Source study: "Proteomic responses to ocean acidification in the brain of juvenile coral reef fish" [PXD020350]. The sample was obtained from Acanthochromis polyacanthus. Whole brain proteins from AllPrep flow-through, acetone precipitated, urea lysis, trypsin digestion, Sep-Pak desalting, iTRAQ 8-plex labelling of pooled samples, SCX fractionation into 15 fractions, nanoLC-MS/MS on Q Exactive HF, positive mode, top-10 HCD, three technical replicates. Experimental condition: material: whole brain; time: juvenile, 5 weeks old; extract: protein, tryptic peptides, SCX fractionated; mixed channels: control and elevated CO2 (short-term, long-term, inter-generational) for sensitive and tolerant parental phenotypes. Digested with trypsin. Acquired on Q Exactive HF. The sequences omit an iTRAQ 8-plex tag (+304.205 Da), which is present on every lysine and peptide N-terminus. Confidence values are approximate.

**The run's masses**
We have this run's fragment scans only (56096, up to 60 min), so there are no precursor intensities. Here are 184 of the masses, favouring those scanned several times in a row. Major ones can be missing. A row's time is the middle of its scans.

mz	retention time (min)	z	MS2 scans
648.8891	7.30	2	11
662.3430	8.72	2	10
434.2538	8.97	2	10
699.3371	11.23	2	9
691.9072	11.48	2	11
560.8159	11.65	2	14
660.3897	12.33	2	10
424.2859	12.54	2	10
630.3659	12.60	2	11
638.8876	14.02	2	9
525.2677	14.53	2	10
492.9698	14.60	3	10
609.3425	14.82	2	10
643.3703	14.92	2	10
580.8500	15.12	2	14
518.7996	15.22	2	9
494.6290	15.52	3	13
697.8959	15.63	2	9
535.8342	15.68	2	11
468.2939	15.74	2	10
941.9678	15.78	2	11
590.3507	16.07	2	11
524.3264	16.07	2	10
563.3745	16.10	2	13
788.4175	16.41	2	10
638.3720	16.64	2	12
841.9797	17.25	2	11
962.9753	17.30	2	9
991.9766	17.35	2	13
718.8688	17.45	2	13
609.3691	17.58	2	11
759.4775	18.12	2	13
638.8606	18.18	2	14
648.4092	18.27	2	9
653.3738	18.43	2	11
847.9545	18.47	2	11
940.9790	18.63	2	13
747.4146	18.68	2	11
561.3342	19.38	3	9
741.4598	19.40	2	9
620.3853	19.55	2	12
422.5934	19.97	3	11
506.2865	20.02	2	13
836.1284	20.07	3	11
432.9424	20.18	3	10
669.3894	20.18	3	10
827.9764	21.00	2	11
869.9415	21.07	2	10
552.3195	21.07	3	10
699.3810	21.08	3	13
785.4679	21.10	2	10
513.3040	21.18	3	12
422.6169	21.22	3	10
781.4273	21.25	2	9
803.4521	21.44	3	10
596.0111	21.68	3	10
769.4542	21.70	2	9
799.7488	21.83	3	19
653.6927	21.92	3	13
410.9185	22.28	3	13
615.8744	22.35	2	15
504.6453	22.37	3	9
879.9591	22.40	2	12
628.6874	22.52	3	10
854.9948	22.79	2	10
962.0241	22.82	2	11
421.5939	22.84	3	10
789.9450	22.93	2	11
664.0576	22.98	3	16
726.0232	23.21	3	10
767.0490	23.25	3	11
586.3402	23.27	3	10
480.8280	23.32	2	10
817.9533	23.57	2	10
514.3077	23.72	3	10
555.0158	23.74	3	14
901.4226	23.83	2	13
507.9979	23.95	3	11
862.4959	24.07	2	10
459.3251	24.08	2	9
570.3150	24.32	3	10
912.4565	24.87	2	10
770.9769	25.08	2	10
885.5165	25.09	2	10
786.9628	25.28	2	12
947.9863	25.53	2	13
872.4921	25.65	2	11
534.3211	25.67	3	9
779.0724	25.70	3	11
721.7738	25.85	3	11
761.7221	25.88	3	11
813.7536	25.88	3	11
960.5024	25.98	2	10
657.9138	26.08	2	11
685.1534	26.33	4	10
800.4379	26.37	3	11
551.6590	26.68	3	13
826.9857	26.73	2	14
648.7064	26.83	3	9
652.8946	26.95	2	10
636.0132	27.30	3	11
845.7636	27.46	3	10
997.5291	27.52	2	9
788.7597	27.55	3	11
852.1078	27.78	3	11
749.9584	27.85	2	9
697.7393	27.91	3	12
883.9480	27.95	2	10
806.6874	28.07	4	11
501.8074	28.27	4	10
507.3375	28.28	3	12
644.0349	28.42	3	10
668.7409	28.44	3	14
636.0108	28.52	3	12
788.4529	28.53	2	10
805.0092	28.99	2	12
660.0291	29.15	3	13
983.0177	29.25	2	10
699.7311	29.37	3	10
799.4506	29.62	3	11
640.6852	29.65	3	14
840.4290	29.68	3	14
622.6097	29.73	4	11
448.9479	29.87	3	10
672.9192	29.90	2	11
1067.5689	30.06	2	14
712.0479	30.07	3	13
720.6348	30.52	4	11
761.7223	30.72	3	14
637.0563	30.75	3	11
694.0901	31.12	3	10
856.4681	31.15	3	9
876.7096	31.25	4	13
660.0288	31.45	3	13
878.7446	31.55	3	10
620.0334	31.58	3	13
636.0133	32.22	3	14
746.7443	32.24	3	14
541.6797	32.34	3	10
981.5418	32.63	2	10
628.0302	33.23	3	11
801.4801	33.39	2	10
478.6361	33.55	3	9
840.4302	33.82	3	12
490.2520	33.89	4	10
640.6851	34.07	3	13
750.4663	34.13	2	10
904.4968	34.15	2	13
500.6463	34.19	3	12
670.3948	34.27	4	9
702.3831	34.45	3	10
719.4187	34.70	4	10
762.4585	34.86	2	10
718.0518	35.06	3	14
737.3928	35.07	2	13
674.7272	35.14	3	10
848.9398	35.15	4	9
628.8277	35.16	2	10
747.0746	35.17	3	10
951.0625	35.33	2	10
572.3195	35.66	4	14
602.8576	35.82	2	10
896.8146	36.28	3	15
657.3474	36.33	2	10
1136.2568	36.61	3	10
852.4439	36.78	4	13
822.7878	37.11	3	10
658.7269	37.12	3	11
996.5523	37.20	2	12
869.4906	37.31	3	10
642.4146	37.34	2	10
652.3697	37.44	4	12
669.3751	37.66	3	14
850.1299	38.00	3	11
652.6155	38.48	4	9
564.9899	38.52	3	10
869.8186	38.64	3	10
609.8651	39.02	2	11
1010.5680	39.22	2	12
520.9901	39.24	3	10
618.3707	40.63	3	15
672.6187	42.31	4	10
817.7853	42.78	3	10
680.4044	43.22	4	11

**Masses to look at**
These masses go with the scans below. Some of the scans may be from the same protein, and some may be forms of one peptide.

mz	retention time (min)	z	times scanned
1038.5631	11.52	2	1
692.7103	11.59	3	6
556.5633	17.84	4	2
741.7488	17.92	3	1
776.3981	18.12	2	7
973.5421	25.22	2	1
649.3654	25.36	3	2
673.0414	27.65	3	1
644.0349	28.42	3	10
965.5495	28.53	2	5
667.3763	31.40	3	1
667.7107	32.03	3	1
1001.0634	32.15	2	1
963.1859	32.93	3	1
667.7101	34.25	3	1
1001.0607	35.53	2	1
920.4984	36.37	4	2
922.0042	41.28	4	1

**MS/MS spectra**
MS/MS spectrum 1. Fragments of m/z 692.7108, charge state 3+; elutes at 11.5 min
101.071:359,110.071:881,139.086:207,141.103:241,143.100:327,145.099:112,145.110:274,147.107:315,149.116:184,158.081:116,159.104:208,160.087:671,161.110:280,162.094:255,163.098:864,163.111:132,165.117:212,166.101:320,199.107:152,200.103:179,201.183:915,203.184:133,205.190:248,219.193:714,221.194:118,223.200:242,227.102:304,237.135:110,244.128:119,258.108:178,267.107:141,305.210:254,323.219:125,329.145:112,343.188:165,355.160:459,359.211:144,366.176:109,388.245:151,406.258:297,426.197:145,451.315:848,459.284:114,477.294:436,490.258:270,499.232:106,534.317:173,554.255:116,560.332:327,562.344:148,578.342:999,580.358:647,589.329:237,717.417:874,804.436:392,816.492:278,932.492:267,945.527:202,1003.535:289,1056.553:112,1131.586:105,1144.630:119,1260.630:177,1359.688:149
Ions assigned:
* 101.071 = imm. Q
* 110.071 = imm. H
* 199.107 = int. TP
* 200.103 = int. QA
* 227.102 = int. PE
* 237.135 = int. VH
* 258.108 = int. EQ
* 267.107 = int. HE
* 305.210 = tag ion
* 329.145 = int. EQA
* 355.160 = int. PEQ
* 359.211 = y(3)^2+
* 366.176 = int. EVH
* 406.258 = b(1)
* 426.197 = int. PEQA
* 451.315 = y(1)
* 459.284 = b(2)-H2O
* 477.294 = b(2)
* 554.255 = int. PEQAQ
* 560.332 = b(3)-H2O
* 562.344 = y(2)-H2O
* 578.342 = b(3)
* 580.358 = y(2)
* 717.417 = y(3)
* 804.436 = b(5)
* 816.492 = y(4)
* 932.492 = b(6)
* 945.527 = y(5)
* 1003.535 = b(7)
* 1056.553 = y(6)-NH3
* 1131.586 = b(8)
* 1144.630 = y(7)
* 1260.630 = b(9)
* 1359.688 = b(10)
Putative peptide: TATPEQAQEVHEK
Estimated confidence: 99%

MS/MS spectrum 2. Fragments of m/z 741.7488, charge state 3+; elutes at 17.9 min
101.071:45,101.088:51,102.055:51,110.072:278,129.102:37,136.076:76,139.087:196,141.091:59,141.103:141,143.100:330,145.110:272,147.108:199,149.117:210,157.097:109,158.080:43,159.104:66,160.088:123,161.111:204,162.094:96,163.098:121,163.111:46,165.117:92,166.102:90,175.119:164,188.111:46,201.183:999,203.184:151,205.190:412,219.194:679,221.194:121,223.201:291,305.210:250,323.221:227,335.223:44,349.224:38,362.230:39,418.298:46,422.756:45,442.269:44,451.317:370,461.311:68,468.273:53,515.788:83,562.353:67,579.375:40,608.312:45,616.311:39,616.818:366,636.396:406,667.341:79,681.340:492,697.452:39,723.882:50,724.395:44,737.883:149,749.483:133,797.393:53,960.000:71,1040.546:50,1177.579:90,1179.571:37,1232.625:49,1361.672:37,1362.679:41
Ions assigned:
* 101.071 = imm. Q
* 102.055 = imm. E
* 110.072 = imm. H
* 305.210 = tag ion
* 349.224 = b(3)^2+
* 422.756 = b(4)^2+
* 451.317 = y(1)
* 461.311 = b(1)
* 515.788 = b(6)^2+
* 562.353 = y(2)-NH3
* 579.375 = y(2)
* 616.818 = b(8)^2+
* 636.396 = y(3)
* 681.340 = b(9)^2+
* 737.883 = b(10)^2+
* 749.483 = y(4)
* 1232.625 = b(8)
* 1361.672 = b(9)
* 1362.679 = b(9) isotope
Putative peptide: RHVFGESDELIGQK
Estimated confidence: 99%

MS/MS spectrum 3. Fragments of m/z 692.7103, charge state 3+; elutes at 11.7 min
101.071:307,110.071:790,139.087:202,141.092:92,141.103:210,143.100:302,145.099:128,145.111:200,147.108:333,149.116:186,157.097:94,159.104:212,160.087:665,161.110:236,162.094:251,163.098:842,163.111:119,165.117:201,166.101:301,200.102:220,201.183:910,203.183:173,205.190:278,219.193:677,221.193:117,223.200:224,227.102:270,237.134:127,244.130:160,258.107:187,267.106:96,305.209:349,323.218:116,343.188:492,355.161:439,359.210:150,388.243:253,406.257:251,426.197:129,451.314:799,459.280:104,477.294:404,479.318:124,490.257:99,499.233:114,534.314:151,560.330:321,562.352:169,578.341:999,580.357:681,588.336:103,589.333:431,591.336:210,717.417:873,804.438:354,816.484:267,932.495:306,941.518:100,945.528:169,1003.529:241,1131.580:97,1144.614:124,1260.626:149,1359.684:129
Same precursor as scan 1 and at about the same time. Shared peaks include that scan's b(10), y(1), y(2), y(3), y(3)^2+, y(4), y(5) and y(7).
Ions assigned:
* 101.071 = imm. Q
* 110.071 = imm. H
* 305.209 = tag ion
* 355.161 = int. PEQ
* 359.210 = y(3)^2+
* 406.257 = b(1)
* 426.197 = int. PEQA
* 451.314 = y(1)
* 459.280 = b(2)-H2O
* 477.294 = b(2)
* 560.330 = b(3)-H2O
* 562.352 = y(2)-H2O
* 578.341 = b(3)
* 580.357 = y(2)
* 717.417 = y(3)
* 804.438 = b(5)
* 816.484 = y(4)
* 932.495 = b(6)
* 945.528 = y(5)
* 1003.529 = b(7)
* 1131.580 = b(8)
* 1144.614 = y(7)
* 1260.626 = b(9)
* 1359.684 = b(10)
Putative peptide: TATPEQAQEVHEK
Estimated confidence: 99%

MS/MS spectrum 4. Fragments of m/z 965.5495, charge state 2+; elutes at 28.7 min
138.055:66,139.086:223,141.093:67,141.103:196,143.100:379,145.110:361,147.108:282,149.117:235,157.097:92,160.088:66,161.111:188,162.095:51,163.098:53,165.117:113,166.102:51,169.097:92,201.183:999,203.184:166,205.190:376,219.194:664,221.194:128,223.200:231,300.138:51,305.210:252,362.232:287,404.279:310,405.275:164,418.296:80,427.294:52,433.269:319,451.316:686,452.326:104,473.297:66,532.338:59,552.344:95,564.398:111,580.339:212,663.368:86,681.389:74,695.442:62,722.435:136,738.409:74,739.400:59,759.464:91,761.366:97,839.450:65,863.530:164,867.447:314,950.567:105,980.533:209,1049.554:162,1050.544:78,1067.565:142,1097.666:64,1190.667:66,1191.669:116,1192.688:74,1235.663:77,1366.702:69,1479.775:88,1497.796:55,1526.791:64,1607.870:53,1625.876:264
Ions assigned:
* 300.138 = int. PAM
* 305.210 = tag ion
* 362.232 = b(1)
* 405.275 = a(2)
* 433.269 = b(2)
* 451.316 = y(1)
* 552.344 = a(3)
* 564.398 = y(2)
* 580.339 = b(3)
* 663.368 = b(4)-H2O
* 681.389 = b(4)
* 695.442 = y(3)
* 738.409 = b(5)
* 839.450 = a(6)
* 863.530 = y(5)
* 867.447 = b(6)
* 950.567 = y(6)
* 980.533 = b(7)
* 1049.554 = b(8)-H2O
* 1067.565 = b(8)
* 1192.688 = y(8)
* 1235.663 = b(10)
* 1366.702 = b(11)
* 1479.775 = b(12)
Putative peptide: GAFTGEISPAMIK
Estimated confidence: 99%

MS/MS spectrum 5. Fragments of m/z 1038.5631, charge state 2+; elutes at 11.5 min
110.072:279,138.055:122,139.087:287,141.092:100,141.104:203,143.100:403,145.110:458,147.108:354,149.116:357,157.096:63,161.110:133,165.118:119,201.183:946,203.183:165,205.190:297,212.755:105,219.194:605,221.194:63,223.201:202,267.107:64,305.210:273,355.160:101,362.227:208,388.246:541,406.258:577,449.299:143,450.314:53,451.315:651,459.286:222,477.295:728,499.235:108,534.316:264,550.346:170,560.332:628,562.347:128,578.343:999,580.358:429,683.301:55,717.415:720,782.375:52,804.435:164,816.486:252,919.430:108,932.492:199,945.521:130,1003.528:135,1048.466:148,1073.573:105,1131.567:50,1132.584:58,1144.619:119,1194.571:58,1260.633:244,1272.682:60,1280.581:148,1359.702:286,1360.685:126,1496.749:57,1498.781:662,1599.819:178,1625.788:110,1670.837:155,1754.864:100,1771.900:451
The same neutral mass as scan 1, in a different charge state and at about the same time. The peaks in common include scan 1's b(9), b(10), y(1), y(2), y(3), y(4), y(5) and y(7).
Ions assigned:
* 110.072 = imm. H
* 267.107 = int. HE
* 305.210 = tag ion
* 355.160 = int. PEQ
* 406.258 = b(1)
* 449.299 = a(2)
* 451.315 = y(1)
* 459.286 = b(2)-H2O
* 477.295 = b(2)
* 550.346 = a(3)
* 560.332 = b(3)-H2O
* 562.347 = y(2)-H2O
* 578.343 = b(3)
* 580.358 = y(2)
* 717.415 = y(3)
* 804.435 = b(5)
* 816.486 = y(4)
* 932.492 = b(6)
* 945.521 = y(5)
* 1003.528 = b(7)
* 1073.573 = y(6)
* 1144.619 = y(7)
* 1260.633 = b(9)
* 1272.682 = y(8)
* 1359.702 = b(10)
* 1496.749 = b(11)
* 1498.781 = y(10)
* 1599.819 = y(11)
* 1625.788 = b(12)
* 1670.837 = y(12)
Putative peptide: TATPEQAQEVHEK
Estimated confidence: 99%

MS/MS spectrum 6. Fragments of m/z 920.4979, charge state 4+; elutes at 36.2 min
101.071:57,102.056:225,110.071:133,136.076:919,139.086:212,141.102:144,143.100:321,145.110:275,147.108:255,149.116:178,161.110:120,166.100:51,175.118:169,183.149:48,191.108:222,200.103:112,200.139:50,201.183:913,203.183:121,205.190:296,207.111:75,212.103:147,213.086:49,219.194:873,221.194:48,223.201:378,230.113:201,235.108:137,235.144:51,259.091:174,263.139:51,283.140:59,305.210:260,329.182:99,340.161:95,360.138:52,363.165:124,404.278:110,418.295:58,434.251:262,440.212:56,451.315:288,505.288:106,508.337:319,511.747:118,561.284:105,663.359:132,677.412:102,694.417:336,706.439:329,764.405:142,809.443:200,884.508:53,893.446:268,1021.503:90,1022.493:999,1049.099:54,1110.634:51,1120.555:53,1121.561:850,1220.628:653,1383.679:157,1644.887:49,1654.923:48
Ions assigned:
* 101.071 = imm. Q
* 102.056 = imm. E
* 136.076 = imm. Y
* 200.103 = int. AQ
* 207.111 = int. YA-CO
* 212.103 = int. QT-H2O
* 230.113 = int. QT
* 235.108 = int. YA
* 235.144 = int. VY-CO
* 259.091 = int. EE
* 263.139 = int. VY
* 305.210 = tag ion
* 329.182 = int. TQV
* 360.138 = int. TEE
* 363.165 = int. YAQ
* 434.251 = b(1)
* 451.315 = y(1)
* 505.288 = b(2)
* 508.337 = y(2)
* 663.359 = b(4)
* 694.417 = y(3)
* 764.405 = b(5)
* 809.443 = y(4)
* 884.508 = y(10)^2+
* 893.446 = b(6)
* 1022.493 = b(7)
* 1121.561 = b(8)
* 1220.628 = b(9)
* 1383.679 = b(10)
* 1654.923 = y(9)
Putative peptide: EAGTTEEVVYAQTQVIAENVKDWGK isolated at M+1
Estimated confidence: 70%
Runners-up: EAGTTEEVVYAQTQ[Deamidated]VIAENVKDWGK (20%); EAGTTEEVVYAQ[Deamidated]TQVIAENVKDWGK (5%)
Deamidation and a 13C precursor both add about 1 Da.

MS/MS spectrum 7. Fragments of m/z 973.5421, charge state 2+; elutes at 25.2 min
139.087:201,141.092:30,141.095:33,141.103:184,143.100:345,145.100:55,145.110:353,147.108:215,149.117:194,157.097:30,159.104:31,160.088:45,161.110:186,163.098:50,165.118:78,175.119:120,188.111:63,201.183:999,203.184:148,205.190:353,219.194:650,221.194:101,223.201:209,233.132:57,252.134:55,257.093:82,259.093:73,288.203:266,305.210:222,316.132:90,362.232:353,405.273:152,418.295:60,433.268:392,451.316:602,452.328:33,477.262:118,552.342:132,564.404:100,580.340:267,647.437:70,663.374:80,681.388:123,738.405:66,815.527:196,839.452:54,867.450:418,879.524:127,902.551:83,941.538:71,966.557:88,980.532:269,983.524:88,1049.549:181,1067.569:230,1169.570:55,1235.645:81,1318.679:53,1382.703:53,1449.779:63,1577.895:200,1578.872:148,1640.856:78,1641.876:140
Compared with scan 4, this peptide measures about 15.99 Da heavier. The peaks in common include scan 4's b(4), b(5), b(6), b(7), b(8), b(10), y(1) and y(2). Moved by the same mass: scan 4's b(11) to 1382.703, y(5) to 879.524, y(6) to 966.557.
Ions assigned:
* 305.210 = tag ion
* 316.132 = int. PAM[Oxidation]
* 362.232 = b(1)
* 405.273 = a(2)
* 433.268 = b(2)
* 451.316 = y(1)
* 552.342 = a(3)
* 564.404 = y(2)
* 580.340 = b(3)
* 647.437 = y(3)-CH4SO
* 663.374 = b(4)-H2O
* 681.388 = b(4)
* 738.405 = b(5)
* 815.527 = y(5)-CH4SO
* 839.452 = a(6)
* 867.450 = b(6)
* 879.524 = y(5)
* 966.557 = y(6)
* 980.532 = b(7)
* 1049.549 = b(8)-H2O
* 1067.569 = b(8)
* 1235.645 = b(10)
* 1382.703 = b(11)
Putative peptide: GAFTGEISPAM[Oxidation]IK
Estimated confidence: 99%

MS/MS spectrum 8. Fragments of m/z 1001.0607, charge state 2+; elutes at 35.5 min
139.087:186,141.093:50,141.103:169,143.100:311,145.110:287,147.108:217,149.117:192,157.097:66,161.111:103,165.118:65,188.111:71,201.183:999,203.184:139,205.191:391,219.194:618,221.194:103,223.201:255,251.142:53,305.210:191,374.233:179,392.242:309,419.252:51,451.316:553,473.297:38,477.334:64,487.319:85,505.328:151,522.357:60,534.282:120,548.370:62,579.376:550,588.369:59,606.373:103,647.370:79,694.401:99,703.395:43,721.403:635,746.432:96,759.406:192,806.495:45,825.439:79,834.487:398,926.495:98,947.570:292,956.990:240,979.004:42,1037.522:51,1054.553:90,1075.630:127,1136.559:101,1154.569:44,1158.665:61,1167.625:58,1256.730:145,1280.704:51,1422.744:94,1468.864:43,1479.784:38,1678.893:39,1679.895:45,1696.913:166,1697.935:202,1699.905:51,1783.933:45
Ions assigned:
* 305.210 = tag ion
* 392.242 = b(1)
* 451.316 = y(1)
* 477.334 = a(2)
* 487.319 = b(2)-H2O
* 505.328 = b(2)
* 522.357 = y(2)
* 579.376 = y(3)
* 588.369 = b(3)-H2O
* 606.373 = b(3)
* 694.401 = y(4)
* 703.395 = b(4)-H2O
* 721.403 = b(4)
* 806.495 = a(5)
* 825.439 = y(5)
* 834.487 = b(5)
* 926.495 = y(6)
* 947.570 = b(6)
* 1037.522 = y(7)-NH3
* 1054.553 = y(7)
* 1075.630 = b(7)
* 1158.665 = b(8)-H2O
* 1167.625 = y(8)
* 1280.704 = y(9)
* 1422.744 = b(10)
* 1479.784 = b(11)
Putative peptide: SLTDLIQTMN[Deamidated]GAK
Estimated confidence: 99%

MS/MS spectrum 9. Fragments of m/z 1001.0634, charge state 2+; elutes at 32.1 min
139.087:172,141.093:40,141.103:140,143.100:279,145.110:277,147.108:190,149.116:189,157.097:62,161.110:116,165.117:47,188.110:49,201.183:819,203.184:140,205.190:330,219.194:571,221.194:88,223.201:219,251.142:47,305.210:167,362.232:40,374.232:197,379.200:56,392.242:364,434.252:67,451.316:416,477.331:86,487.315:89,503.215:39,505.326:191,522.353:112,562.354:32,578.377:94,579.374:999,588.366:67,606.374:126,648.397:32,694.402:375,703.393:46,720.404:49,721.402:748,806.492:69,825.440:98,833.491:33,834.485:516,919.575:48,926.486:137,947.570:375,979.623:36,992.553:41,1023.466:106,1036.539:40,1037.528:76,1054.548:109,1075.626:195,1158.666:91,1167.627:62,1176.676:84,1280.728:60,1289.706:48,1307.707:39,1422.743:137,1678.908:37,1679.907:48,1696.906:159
Same precursor as scan 8, but 3 min earlier. Shared peaks include scan 8's y(2), y(3), y(4), y(5), y(6), y(7), y(8) and y(9).
Ions assigned:
* 305.210 = tag ion
* 392.242 = b(1)
* 451.316 = y(1)
* 477.331 = a(2)
* 487.315 = b(2)-H2O
* 505.326 = b(2)
* 522.353 = y(2)
* 562.354 = y(3)-NH3
* 578.377 = a(3)
* 579.374 = y(3)
* 588.366 = b(3)-H2O
* 606.374 = b(3)
* 694.402 = y(4)
* 703.393 = b(4)-H2O
* 721.402 = b(4)
* 806.492 = a(5)
* 825.440 = y(5)
* 834.485 = b(5)
* 919.575 = a(6)
* 926.486 = y(6)
* 947.570 = b(6)
* 992.553 = p-NH3^2+
* 1036.539 = y(7)-H2O
* 1037.528 = y(7)-NH3
* 1054.548 = y(7)
* 1075.626 = b(7)
* 1158.666 = b(8)-H2O
* 1167.627 = y(8)
* 1176.676 = b(8)
* 1280.728 = y(9)
* 1289.706 = b(9)-H2O
* 1307.707 = b(9)
* 1422.743 = b(10)
Putative peptide: SLTDLIQTMN[Deamidated]GAK
Estimated confidence: 99%

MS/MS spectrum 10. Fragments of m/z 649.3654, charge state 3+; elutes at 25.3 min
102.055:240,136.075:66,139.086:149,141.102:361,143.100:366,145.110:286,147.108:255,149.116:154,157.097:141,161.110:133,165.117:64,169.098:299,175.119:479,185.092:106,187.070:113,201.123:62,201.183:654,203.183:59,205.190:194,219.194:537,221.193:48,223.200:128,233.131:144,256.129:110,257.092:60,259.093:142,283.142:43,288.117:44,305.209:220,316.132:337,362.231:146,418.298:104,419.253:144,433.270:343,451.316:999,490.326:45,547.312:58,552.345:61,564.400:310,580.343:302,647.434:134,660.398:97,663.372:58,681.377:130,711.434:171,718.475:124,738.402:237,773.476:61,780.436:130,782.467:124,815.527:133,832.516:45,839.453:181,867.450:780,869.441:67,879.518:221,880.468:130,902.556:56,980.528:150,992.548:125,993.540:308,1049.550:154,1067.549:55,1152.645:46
Same neutral mass as scan 7, in a different charge state and at about the same time. The peaks in common include scan 7's b(4), b(5), b(6), b(7), b(8), y(1), y(2) and y(5).
Ions assigned:
* 102.055 = imm. E
* 256.129 = int. SPA
* 288.117 = int. TGE
* 305.209 = tag ion
* 316.132 = int. PAM[Oxidation]
* 362.231 = b(1)
* 433.270 = b(2)
* 451.316 = y(1)
* 552.345 = a(3)
* 564.400 = y(2)
* 580.343 = b(3)
* 647.434 = y(3)-CH4SO
* 663.372 = b(4)-H2O
* 681.377 = b(4)
* 711.434 = y(3)
* 718.475 = y(4)-CH4SO
* 738.402 = b(5)
* 782.467 = y(4)
* 815.527 = y(5)-CH4SO
* 839.453 = a(6)
* 867.450 = b(6)
* 879.518 = y(5)
* 902.556 = y(6)-CH4SO
* 980.528 = b(7)
* 1049.550 = b(8)-H2O
* 1067.549 = b(8)
Putative peptide: GAFTGEISPAM[Oxidation]IK
Estimated confidence: 99%

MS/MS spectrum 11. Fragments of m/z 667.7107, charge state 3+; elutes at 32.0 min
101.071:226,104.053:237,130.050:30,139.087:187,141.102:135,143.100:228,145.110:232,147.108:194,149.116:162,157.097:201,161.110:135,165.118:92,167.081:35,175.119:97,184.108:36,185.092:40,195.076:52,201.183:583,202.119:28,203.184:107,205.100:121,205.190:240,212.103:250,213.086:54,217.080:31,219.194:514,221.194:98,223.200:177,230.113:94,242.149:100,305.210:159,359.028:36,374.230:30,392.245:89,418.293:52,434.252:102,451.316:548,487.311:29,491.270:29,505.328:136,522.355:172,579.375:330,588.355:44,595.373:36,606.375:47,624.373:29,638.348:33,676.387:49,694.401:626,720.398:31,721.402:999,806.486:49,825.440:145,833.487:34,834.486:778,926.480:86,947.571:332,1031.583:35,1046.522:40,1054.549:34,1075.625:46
Same neutral mass as scan 9, in a different charge state and at about the same time. Shared peaks include that scan's b(7), y(1), y(2), y(3), y(4), y(5), y(6) and y(7).
Ions assigned:
* 101.071 = imm. Q
* 104.053 = imm. M
* 202.119 = int. QT-CO
* 212.103 = int. QT-H2O
* 217.080 = int. TD
* 230.113 = int. QT
* 242.149 = int. IQ
* 305.210 = tag ion
* 392.245 = b(1)
* 451.316 = y(1)
* 505.328 = b(2)
* 522.355 = y(2)
* 579.375 = y(3)
* 606.375 = b(3)
* 676.387 = y(4)-H2O
* 694.401 = y(4)
* 721.402 = b(4)
* 806.486 = a(5)
* 825.440 = y(5)
* 834.486 = b(5)
* 926.480 = y(6)
* 947.571 = b(6)
* 1054.549 = y(7)
* 1075.625 = b(7)
Putative peptide: SLTDLIQTMN[Deamidated]GAK
Estimated confidence: 99%

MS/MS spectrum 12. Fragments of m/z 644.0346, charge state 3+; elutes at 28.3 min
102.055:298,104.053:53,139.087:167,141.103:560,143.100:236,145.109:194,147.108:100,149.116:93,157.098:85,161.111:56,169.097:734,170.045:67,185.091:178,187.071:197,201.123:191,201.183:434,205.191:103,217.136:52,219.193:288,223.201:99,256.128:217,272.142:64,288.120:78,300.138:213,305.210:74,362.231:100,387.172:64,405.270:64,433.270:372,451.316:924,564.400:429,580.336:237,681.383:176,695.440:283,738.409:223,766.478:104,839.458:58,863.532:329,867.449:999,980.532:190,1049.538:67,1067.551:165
The same neutral mass as scan 4, in a different charge state and at about the same time. Shared peaks include scan 4's b(5), b(6), b(7), b(8), y(1), y(2), y(3) and y(5).
Ions assigned:
* 102.055 = imm. E
* 104.053 = imm. M
* 141.103 = int. PA-CO
* 157.098 = int. SP-CO
* 169.097 = int. PA
* 185.091 = int. SP
* 187.071 = int. GE
* 201.123 = int. IS
* 256.128 = int. SPA
* 288.120 = int. TGE
* 300.138 = int. PAM
* 305.210 = tag ion
* 362.231 = b(1)
* 405.270 = a(2)
* 433.270 = b(2)
* 451.316 = y(1)
* 564.400 = y(2)
* 580.336 = b(3)
* 681.383 = b(4)
* 695.440 = y(3)
* 738.409 = b(5)
* 766.478 = y(4)
* 839.458 = a(6)
* 863.532 = y(5)
* 867.449 = b(6)
* 980.532 = b(7)
* 1067.551 = b(8)
Putative peptide: GAFTGEISPAMIK
Estimated confidence: 99%

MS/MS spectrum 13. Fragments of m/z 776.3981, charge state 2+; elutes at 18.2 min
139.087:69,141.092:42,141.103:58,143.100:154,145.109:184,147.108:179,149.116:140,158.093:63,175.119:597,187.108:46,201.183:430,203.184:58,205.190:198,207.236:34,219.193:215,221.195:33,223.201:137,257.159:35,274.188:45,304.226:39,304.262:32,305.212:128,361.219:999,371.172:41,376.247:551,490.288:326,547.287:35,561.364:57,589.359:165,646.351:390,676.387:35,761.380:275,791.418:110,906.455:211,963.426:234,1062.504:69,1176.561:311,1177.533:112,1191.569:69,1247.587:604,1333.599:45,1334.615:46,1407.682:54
Ions assigned:
* 158.093 = y(1)-NH3
* 175.119 = y(1)
* 187.108 = int. VS
* 257.159 = y(2)-NH3
* 274.188 = y(2)
* 305.212 = tag ion
* 361.219 = y(3)
* 376.247 = b(1)
* 490.288 = b(2)
* 547.287 = y(5)
* 561.364 = a(3)
* 589.359 = b(3)
* 646.351 = y(6)
* 676.387 = b(4)
* 761.380 = y(7)
* 791.418 = b(5)
* 906.455 = b(6)
* 963.426 = y(9)
* 1062.504 = y(10)
* 1176.561 = y(11)
* 1191.569 = b(9)
Putative peptide: ANVSDDVADSVR
Estimated confidence: 99%

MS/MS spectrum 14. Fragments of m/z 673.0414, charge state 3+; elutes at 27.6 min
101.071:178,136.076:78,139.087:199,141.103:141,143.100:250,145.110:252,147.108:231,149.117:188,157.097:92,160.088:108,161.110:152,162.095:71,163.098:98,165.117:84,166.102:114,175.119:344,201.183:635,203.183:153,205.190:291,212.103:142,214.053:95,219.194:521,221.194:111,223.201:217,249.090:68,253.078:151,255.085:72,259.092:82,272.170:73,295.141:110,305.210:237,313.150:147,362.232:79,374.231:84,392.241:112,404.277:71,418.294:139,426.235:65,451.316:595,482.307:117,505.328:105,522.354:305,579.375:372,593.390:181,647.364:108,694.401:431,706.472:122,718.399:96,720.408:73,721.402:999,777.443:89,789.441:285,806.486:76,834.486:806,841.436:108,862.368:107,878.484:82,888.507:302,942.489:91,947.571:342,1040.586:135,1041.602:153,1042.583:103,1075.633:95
Relative to scan 9, the neutral mass is about 15.99 Da heavier. Recurring here: that scan's b(4), b(5), b(6), b(7), y(1), y(2), y(3) and y(4). Moved by the same mass: scan 9's y(5) to 841.436, y(6) to 942.489.
Ions assigned:
* 101.071 = imm. Q
* 305.210 = tag ion
* 392.241 = b(1)
* 451.316 = y(1)
* 505.328 = b(2)
* 522.354 = y(2)
* 579.375 = y(3)
* 694.401 = y(4)
* 721.402 = b(4)
* 777.443 = y(5)-CH4SO
* 806.486 = a(5)
* 834.486 = b(5)
* 841.436 = y(5)
* 878.484 = y(6)-CH4SO
* 942.489 = y(6)
* 947.571 = b(6)
* 1075.633 = b(7)
Putative peptide: SLTDLIQTM[Oxidation]N[Deamidated]GAK
Estimated confidence: 99%

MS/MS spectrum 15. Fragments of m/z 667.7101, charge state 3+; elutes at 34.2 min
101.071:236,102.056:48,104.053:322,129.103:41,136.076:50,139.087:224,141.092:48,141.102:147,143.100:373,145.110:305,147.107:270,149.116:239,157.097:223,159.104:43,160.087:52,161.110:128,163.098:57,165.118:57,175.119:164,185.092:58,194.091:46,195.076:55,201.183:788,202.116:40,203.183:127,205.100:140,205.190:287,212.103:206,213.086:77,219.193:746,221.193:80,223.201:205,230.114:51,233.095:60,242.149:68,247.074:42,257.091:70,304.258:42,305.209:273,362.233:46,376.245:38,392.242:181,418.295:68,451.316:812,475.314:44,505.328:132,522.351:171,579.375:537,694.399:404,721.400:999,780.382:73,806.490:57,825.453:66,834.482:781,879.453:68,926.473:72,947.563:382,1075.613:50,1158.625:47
Same neutral mass as scan 8, in a different charge state. Recurring here: scan 8's b(4), b(5), b(6), b(7), y(1), y(2), y(3) and y(4).
Ions assigned:
* 101.071 = imm. Q
* 104.053 = imm. M
* 202.116 = int. QT-CO
* 205.100 = int. TM-CO
* 212.103 = int. QT-H2O
* 230.114 = int. QT
* 233.095 = int. TM
* 242.149 = int. IQ
* 247.074 = int. MN[Deamidated]
* 305.209 = tag ion
* 392.242 = b(1)
* 451.316 = y(1)
* 505.328 = b(2)
* 522.351 = y(2)
* 579.375 = y(3)
* 694.399 = y(4)
* 721.400 = b(4)
* 806.490 = a(5)
* 834.482 = b(5)
* 947.563 = b(6)
* 1075.613 = b(7)
Putative peptide: SLTDLIQTMN[Deamidated]GAK
Estimated confidence: 90%

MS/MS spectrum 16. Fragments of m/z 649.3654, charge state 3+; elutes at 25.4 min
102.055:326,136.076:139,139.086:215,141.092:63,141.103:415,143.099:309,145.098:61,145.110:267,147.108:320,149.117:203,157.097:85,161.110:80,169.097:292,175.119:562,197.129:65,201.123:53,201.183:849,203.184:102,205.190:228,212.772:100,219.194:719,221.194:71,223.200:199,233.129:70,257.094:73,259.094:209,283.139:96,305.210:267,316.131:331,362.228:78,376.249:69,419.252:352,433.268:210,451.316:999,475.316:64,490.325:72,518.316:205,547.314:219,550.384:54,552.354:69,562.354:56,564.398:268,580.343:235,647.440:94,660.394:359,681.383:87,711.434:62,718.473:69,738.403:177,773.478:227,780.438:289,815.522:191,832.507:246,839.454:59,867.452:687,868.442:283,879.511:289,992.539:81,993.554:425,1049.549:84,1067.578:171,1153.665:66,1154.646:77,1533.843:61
Same precursor as scan 10 and at about the same time. The peaks in common include that scan's b(3), b(4), b(5), b(6), y(1), y(2), y(3) and y(5).
Ions assigned:
* 102.055 = imm. E
* 305.210 = tag ion
* 316.131 = int. PAM[Oxidation]
* 362.228 = b(1)
* 433.268 = b(2)
* 451.316 = y(1)
* 564.398 = y(2)
* 580.343 = b(3)
* 647.440 = y(3)-CH4SO
* 681.383 = b(4)
* 711.434 = y(3)
* 718.473 = y(4)-CH4SO
* 738.403 = b(5)
* 815.522 = y(5)-CH4SO
* 839.454 = a(6)
* 867.452 = b(6)
* 879.511 = y(5)
* 1049.549 = b(8)-H2O
* 1067.578 = b(8)
Putative peptide: GAFTGEISPAM[Oxidation]IK
Estimated confidence: 99%

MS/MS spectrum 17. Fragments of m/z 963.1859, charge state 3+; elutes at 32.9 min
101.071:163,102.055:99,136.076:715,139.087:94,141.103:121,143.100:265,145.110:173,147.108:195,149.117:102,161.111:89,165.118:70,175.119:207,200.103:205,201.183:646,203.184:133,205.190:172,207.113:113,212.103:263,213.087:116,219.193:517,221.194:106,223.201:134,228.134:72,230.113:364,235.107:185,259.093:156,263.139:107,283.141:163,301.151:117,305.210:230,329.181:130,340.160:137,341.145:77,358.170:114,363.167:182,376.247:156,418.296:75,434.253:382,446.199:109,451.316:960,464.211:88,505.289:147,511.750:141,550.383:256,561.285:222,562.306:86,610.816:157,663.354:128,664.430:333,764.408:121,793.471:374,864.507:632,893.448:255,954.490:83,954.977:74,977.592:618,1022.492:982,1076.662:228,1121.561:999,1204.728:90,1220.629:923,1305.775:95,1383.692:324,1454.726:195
Ions assigned:
* 101.071 = imm. Q
* 102.055 = imm. E
* 136.076 = imm. Y
* 200.103 = int. AQ
* 207.113 = int. YA-CO
* 212.103 = int. QT-H2O
* 228.134 = int. QV
* 230.113 = int. QT
* 235.107 = int. YA
* 259.093 = int. EE
* 263.139 = int. VY
* 283.141 = int. AQT-H2O
* 301.151 = int. AQT
* 305.210 = tag ion
* 329.181 = int. TQV
* 340.160 = int. QTQ-H2O
* 358.170 = int. QTQ
* 363.167 = int. YAQ
* 434.253 = b(1)
* 451.316 = y(1)
* 464.211 = int. YAQT
* 505.289 = b(2)
* 550.383 = y(2)
* 562.306 = b(3)
* 663.354 = b(4)
* 664.430 = y(3)
* 764.408 = b(5)
* 793.471 = y(4)
* 864.507 = y(5)
* 893.448 = b(6)
* 977.592 = y(6)
* 1022.492 = b(7)
* 1076.662 = y(7)
* 1121.561 = b(8)
* 1204.728 = y(8)
* 1220.629 = b(9)
* 1305.775 = y(9)
* 1383.692 = b(10)
* 1454.726 = b(11)
Putative peptide: EAGTTEEVVYAQTQVIAENVK
Estimated confidence: 99%

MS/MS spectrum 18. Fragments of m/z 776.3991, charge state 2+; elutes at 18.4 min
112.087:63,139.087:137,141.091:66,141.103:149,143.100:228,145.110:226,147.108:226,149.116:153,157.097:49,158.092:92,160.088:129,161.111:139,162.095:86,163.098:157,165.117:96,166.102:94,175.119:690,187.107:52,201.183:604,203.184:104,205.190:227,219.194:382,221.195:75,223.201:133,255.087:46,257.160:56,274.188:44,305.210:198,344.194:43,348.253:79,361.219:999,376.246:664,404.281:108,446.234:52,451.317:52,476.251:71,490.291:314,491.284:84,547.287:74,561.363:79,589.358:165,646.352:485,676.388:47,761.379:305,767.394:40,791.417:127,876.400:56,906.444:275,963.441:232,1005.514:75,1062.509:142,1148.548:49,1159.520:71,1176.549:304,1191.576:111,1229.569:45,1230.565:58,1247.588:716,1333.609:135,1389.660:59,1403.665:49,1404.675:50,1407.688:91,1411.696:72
Same precursor as scan 13 and at about the same time. Shared peaks include that scan's y(2), y(3), y(5), y(6), y(7), y(9), y(10) and y(11).
Ions assigned:
* 112.087 = imm. R-NH3
* 158.092 = y(1)-NH3
* 175.119 = y(1)
* 187.107 = int. VS
* 257.160 = y(2)-NH3
* 274.188 = y(2)
* 305.210 = tag ion
* 344.194 = y(3)-NH3
* 348.253 = a(1)
* 361.219 = y(3)
* 376.246 = b(1)
* 476.251 = y(4)
* 490.291 = b(2)
* 547.287 = y(5)
* 561.363 = a(3)
* 589.358 = b(3)
* 646.352 = y(6)
* 676.388 = b(4)
* 761.379 = y(7)
* 767.394 = p-H2O^2+
* 791.417 = b(5)
* 876.400 = y(8)
* 906.444 = b(6)
* 963.441 = y(9)
* 1005.514 = b(7)
* 1062.509 = y(10)
* 1159.520 = y(11)-NH3
* 1176.549 = y(11)
* 1191.576 = b(9)
Putative peptide: ANVSDDVADSVR
Estimated confidence: 99%

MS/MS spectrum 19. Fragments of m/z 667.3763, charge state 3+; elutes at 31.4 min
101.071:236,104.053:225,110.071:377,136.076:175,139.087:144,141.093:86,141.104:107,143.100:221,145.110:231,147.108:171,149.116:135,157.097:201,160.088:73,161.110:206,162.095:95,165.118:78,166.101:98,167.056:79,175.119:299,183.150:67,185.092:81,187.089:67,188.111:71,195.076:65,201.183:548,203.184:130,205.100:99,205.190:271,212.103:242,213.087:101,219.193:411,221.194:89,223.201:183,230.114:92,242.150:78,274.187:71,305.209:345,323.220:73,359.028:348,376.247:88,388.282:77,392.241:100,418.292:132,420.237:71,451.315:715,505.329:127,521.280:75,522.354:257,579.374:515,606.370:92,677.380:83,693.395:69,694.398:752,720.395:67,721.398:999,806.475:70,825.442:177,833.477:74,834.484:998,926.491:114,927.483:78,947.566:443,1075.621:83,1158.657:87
Relative to scan 8, the neutral mass is about 1.00 Da lighter. Recurring here: scan 8's b(3), b(4), b(5), b(6), b(7), y(1), y(2) and y(3).
Ions assigned:
* 101.071 = imm. Q
* 104.053 = imm. M
* 305.209 = tag ion
* 392.241 = b(1)
* 451.315 = y(1)
* 505.329 = b(2)
* 522.354 = y(2)
* 579.374 = y(3)
* 606.370 = b(3)
* 721.398 = b(4)
* 834.484 = b(5)
* 947.566 = b(6)
* 1075.621 = b(7)
* 1158.657 = b(8)-H2O
Putative peptide: SLTDLIQTMNGAK
Estimated confidence: 90%

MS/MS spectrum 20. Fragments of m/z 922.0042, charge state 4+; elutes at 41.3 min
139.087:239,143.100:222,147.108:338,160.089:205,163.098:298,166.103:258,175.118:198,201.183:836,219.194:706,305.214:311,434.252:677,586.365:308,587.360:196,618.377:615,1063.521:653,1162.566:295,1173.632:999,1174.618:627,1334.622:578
Ions assigned:
* 175.118 = y(1)
* 305.214 = tag ion
* 434.252 = b(1)
* 586.365 = y(5)
* 618.377 = b(3)
* 1063.521 = b(7)
* 1162.566 = b(8)
* 1173.632 = y(10)
* 1334.622 = b(10)
Putative peptide: ELASQDDVDGFLVGGASLKPEFVDIINAR isolated at M+1
Estimated confidence: 90%

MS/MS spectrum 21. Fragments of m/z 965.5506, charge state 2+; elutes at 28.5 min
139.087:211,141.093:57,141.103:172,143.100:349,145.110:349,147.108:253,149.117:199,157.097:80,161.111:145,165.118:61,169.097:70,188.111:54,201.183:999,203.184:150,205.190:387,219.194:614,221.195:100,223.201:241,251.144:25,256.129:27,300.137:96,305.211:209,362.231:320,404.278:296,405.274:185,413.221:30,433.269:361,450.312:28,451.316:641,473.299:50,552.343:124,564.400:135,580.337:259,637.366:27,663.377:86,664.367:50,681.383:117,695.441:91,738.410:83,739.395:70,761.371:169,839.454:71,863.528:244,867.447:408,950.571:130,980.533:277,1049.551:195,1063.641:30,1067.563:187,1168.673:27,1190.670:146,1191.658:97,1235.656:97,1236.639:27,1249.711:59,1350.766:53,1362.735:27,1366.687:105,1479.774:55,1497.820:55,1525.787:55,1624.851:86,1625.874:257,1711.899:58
Same precursor as scan 4 and at about the same time. The peaks in common include scan 4's b(10), b(11), b(12), y(1), y(2), y(3), y(5) and y(6).
Ions assigned:
* 141.103 = int. PA-CO
* 169.097 = int. PA
* 256.129 = int. SPA
* 300.137 = int. PAM
* 305.211 = tag ion
* 362.231 = b(1)
* 405.274 = a(2)
* 413.221 = int. PAMI
* 433.269 = b(2)
* 451.316 = y(1)
* 552.343 = a(3)
* 564.400 = y(2)
* 580.337 = b(3)
* 663.377 = b(4)-H2O
* 681.383 = b(4)
* 695.441 = y(3)
* 738.410 = b(5)
* 839.454 = a(6)
* 863.528 = y(5)
* 867.447 = b(6)
* 950.571 = y(6)
* 980.533 = b(7)
* 1049.551 = b(8)-H2O
* 1063.641 = y(7)
* 1067.563 = b(8)
* 1235.656 = b(10)
* 1249.711 = y(9)
* 1350.766 = y(10)
* 1366.687 = b(11)
* 1479.774 = b(12)
* 1497.820 = y(11)
Putative peptide: GAFTGEISPAMIK
Estimated confidence: 99%

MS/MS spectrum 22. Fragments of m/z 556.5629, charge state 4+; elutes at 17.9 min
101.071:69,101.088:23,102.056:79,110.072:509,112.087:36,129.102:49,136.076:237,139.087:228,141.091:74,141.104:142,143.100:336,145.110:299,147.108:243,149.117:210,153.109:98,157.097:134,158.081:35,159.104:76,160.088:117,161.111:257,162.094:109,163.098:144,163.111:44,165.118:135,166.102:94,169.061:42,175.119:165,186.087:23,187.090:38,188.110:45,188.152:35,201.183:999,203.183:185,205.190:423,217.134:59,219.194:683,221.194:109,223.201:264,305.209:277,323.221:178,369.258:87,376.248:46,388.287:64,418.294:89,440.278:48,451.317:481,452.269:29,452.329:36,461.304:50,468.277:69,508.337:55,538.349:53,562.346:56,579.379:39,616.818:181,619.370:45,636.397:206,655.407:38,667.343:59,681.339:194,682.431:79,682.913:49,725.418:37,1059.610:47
The same neutral mass as scan 2, at another charge and at about the same time. The peaks in common include that scan's b(8)^2+, b(9)^2+, y(1), y(2) and y(3).
Ions assigned:
* 101.071 = imm. Q
* 102.056 = imm. E
* 110.072 = imm. H
* 112.087 = imm. R-NH3
* 305.209 = tag ion
* 451.317 = y(1)
* 562.346 = y(2)-NH3
* 579.379 = y(2)
* 616.818 = b(8)^2+
* 619.370 = y(3)-NH3
* 636.397 = y(3)
* 681.339 = b(9)^2+
Putative peptide: RHVFGESDELIGQK
Estimated confidence: 90%

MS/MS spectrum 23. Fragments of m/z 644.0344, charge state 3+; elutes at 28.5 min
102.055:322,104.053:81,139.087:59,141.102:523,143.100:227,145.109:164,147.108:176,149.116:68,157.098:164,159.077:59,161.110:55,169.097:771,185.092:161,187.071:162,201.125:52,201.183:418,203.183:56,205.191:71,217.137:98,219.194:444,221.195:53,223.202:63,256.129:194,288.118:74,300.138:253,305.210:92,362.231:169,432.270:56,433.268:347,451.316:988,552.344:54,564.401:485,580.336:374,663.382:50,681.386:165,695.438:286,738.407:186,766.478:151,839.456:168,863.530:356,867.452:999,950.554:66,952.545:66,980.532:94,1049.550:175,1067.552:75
The same precursor as scan 12 and at about the same time. Shared peaks include that scan's b(6), b(7), b(8), y(1), y(2), y(3), y(4) and y(5).
Ions assigned:
* 102.055 = imm. E
* 104.053 = imm. M
* 141.102 = int. PA-CO
* 157.098 = int. SP-CO
* 159.077 = int. TG
* 169.097 = int. PA
* 185.092 = int. SP
* 187.071 = int. GE
* 201.125 = int. IS
* 256.129 = int. SPA
* 288.118 = int. TGE
* 300.138 = int. PAM
* 305.210 = tag ion
* 362.231 = b(1)
* 432.270 = y(5)^2+
* 433.268 = b(2)
* 451.316 = y(1)
* 552.344 = a(3)
* 564.401 = y(2)
* 580.336 = b(3)
* 663.382 = b(4)-H2O
* 681.386 = b(4)
* 695.438 = y(3)
* 738.407 = b(5)
* 766.478 = y(4)
* 839.456 = a(6)
* 863.530 = y(5)
* 867.452 = b(6)
* 950.554 = y(6)
* 980.532 = b(7)
* 1049.550 = b(8)-H2O
* 1067.552 = b(8)
Putative peptide: GAFTGEISPAMIK
Estimated confidence: 99%

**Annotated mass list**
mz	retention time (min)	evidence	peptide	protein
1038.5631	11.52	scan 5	TATPEQAQEVHEK	a variant or close relative of Triosephosphate isomerase (A0A3Q1F0Y5)
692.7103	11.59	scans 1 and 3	TATPEQAQEVHEK	a variant or close relative of Triosephosphate isomerase (A0A3Q1F0Y5)
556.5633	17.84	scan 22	RHVFGESDELIGQK	Triosephosphate isomerase (A0A3Q1F0Y5)
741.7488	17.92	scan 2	RHVFGESDELIGQK	Triosephosphate isomerase (A0A3Q1F0Y5)
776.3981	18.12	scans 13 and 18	ANVSDDVADSVR	a variant or close relative of Triosephosphate isomerase (A0A3Q1F0Y5)
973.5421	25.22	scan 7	GAFTGEISPAM[Oxidation]IK	Triosephosphate isomerase (A0A3Q1F0Y5)
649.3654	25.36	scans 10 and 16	GAFTGEISPAM[Oxidation]IK	Triosephosphate isomerase (A0A3Q1F0Y5)
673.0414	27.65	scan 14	SLTDLIQTM[Oxidation]N[Deamidated]GAK	Triosephosphate isomerase (A0A3Q1F0Y5)
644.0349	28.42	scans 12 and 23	GAFTGEISPAMIK	Triosephosphate isomerase (A0A3Q1F0Y5)
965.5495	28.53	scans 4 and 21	GAFTGEISPAMIK	Triosephosphate isomerase (A0A3Q1F0Y5)
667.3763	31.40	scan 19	SLTDLIQTMNGAK	Triosephosphate isomerase (A0A3Q1F0Y5)
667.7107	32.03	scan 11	SLTDLIQTMN[Deamidated]GAK	Triosephosphate isomerase (A0A3Q1F0Y5)
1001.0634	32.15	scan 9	SLTDLIQTMN[Deamidated]GAK	Triosephosphate isomerase (A0A3Q1F0Y5)
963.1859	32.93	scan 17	EAGTTEEVVYAQTQVIAENVK	a variant or close relative of Triosephosphate isomerase (A0A3Q1F0Y5)
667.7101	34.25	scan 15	SLTDLIQTMN[Deamidated]GAK	Triosephosphate isomerase (A0A3Q1F0Y5)
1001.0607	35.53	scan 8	SLTDLIQTMN[Deamidated]GAK	Triosephosphate isomerase (A0A3Q1F0Y5)
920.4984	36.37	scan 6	EAGTTEEVVYAQTQVIAENVKDWGK isolated at M+1 (uncertain)	a variant or close relative of Triosephosphate isomerase (A0A3Q1F0Y5)
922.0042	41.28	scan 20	ELASQDDVDGFLVGGASLKPEFVDIINAR isolated at M+1	a variant or close relative of Triosephosphate isomerase (A0A3Q1F0Y5)

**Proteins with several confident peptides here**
- Scans 1, 2, 3, 4, 5, 6, 7, 8, 9, 10, 11, 12, 13, 14, 15, 16, 17, 18, 19, 20, 21, 22 and 23: 8 peptides of Triosephosphate isomerase (A0A3Q1F0Y5) or of its close relatives.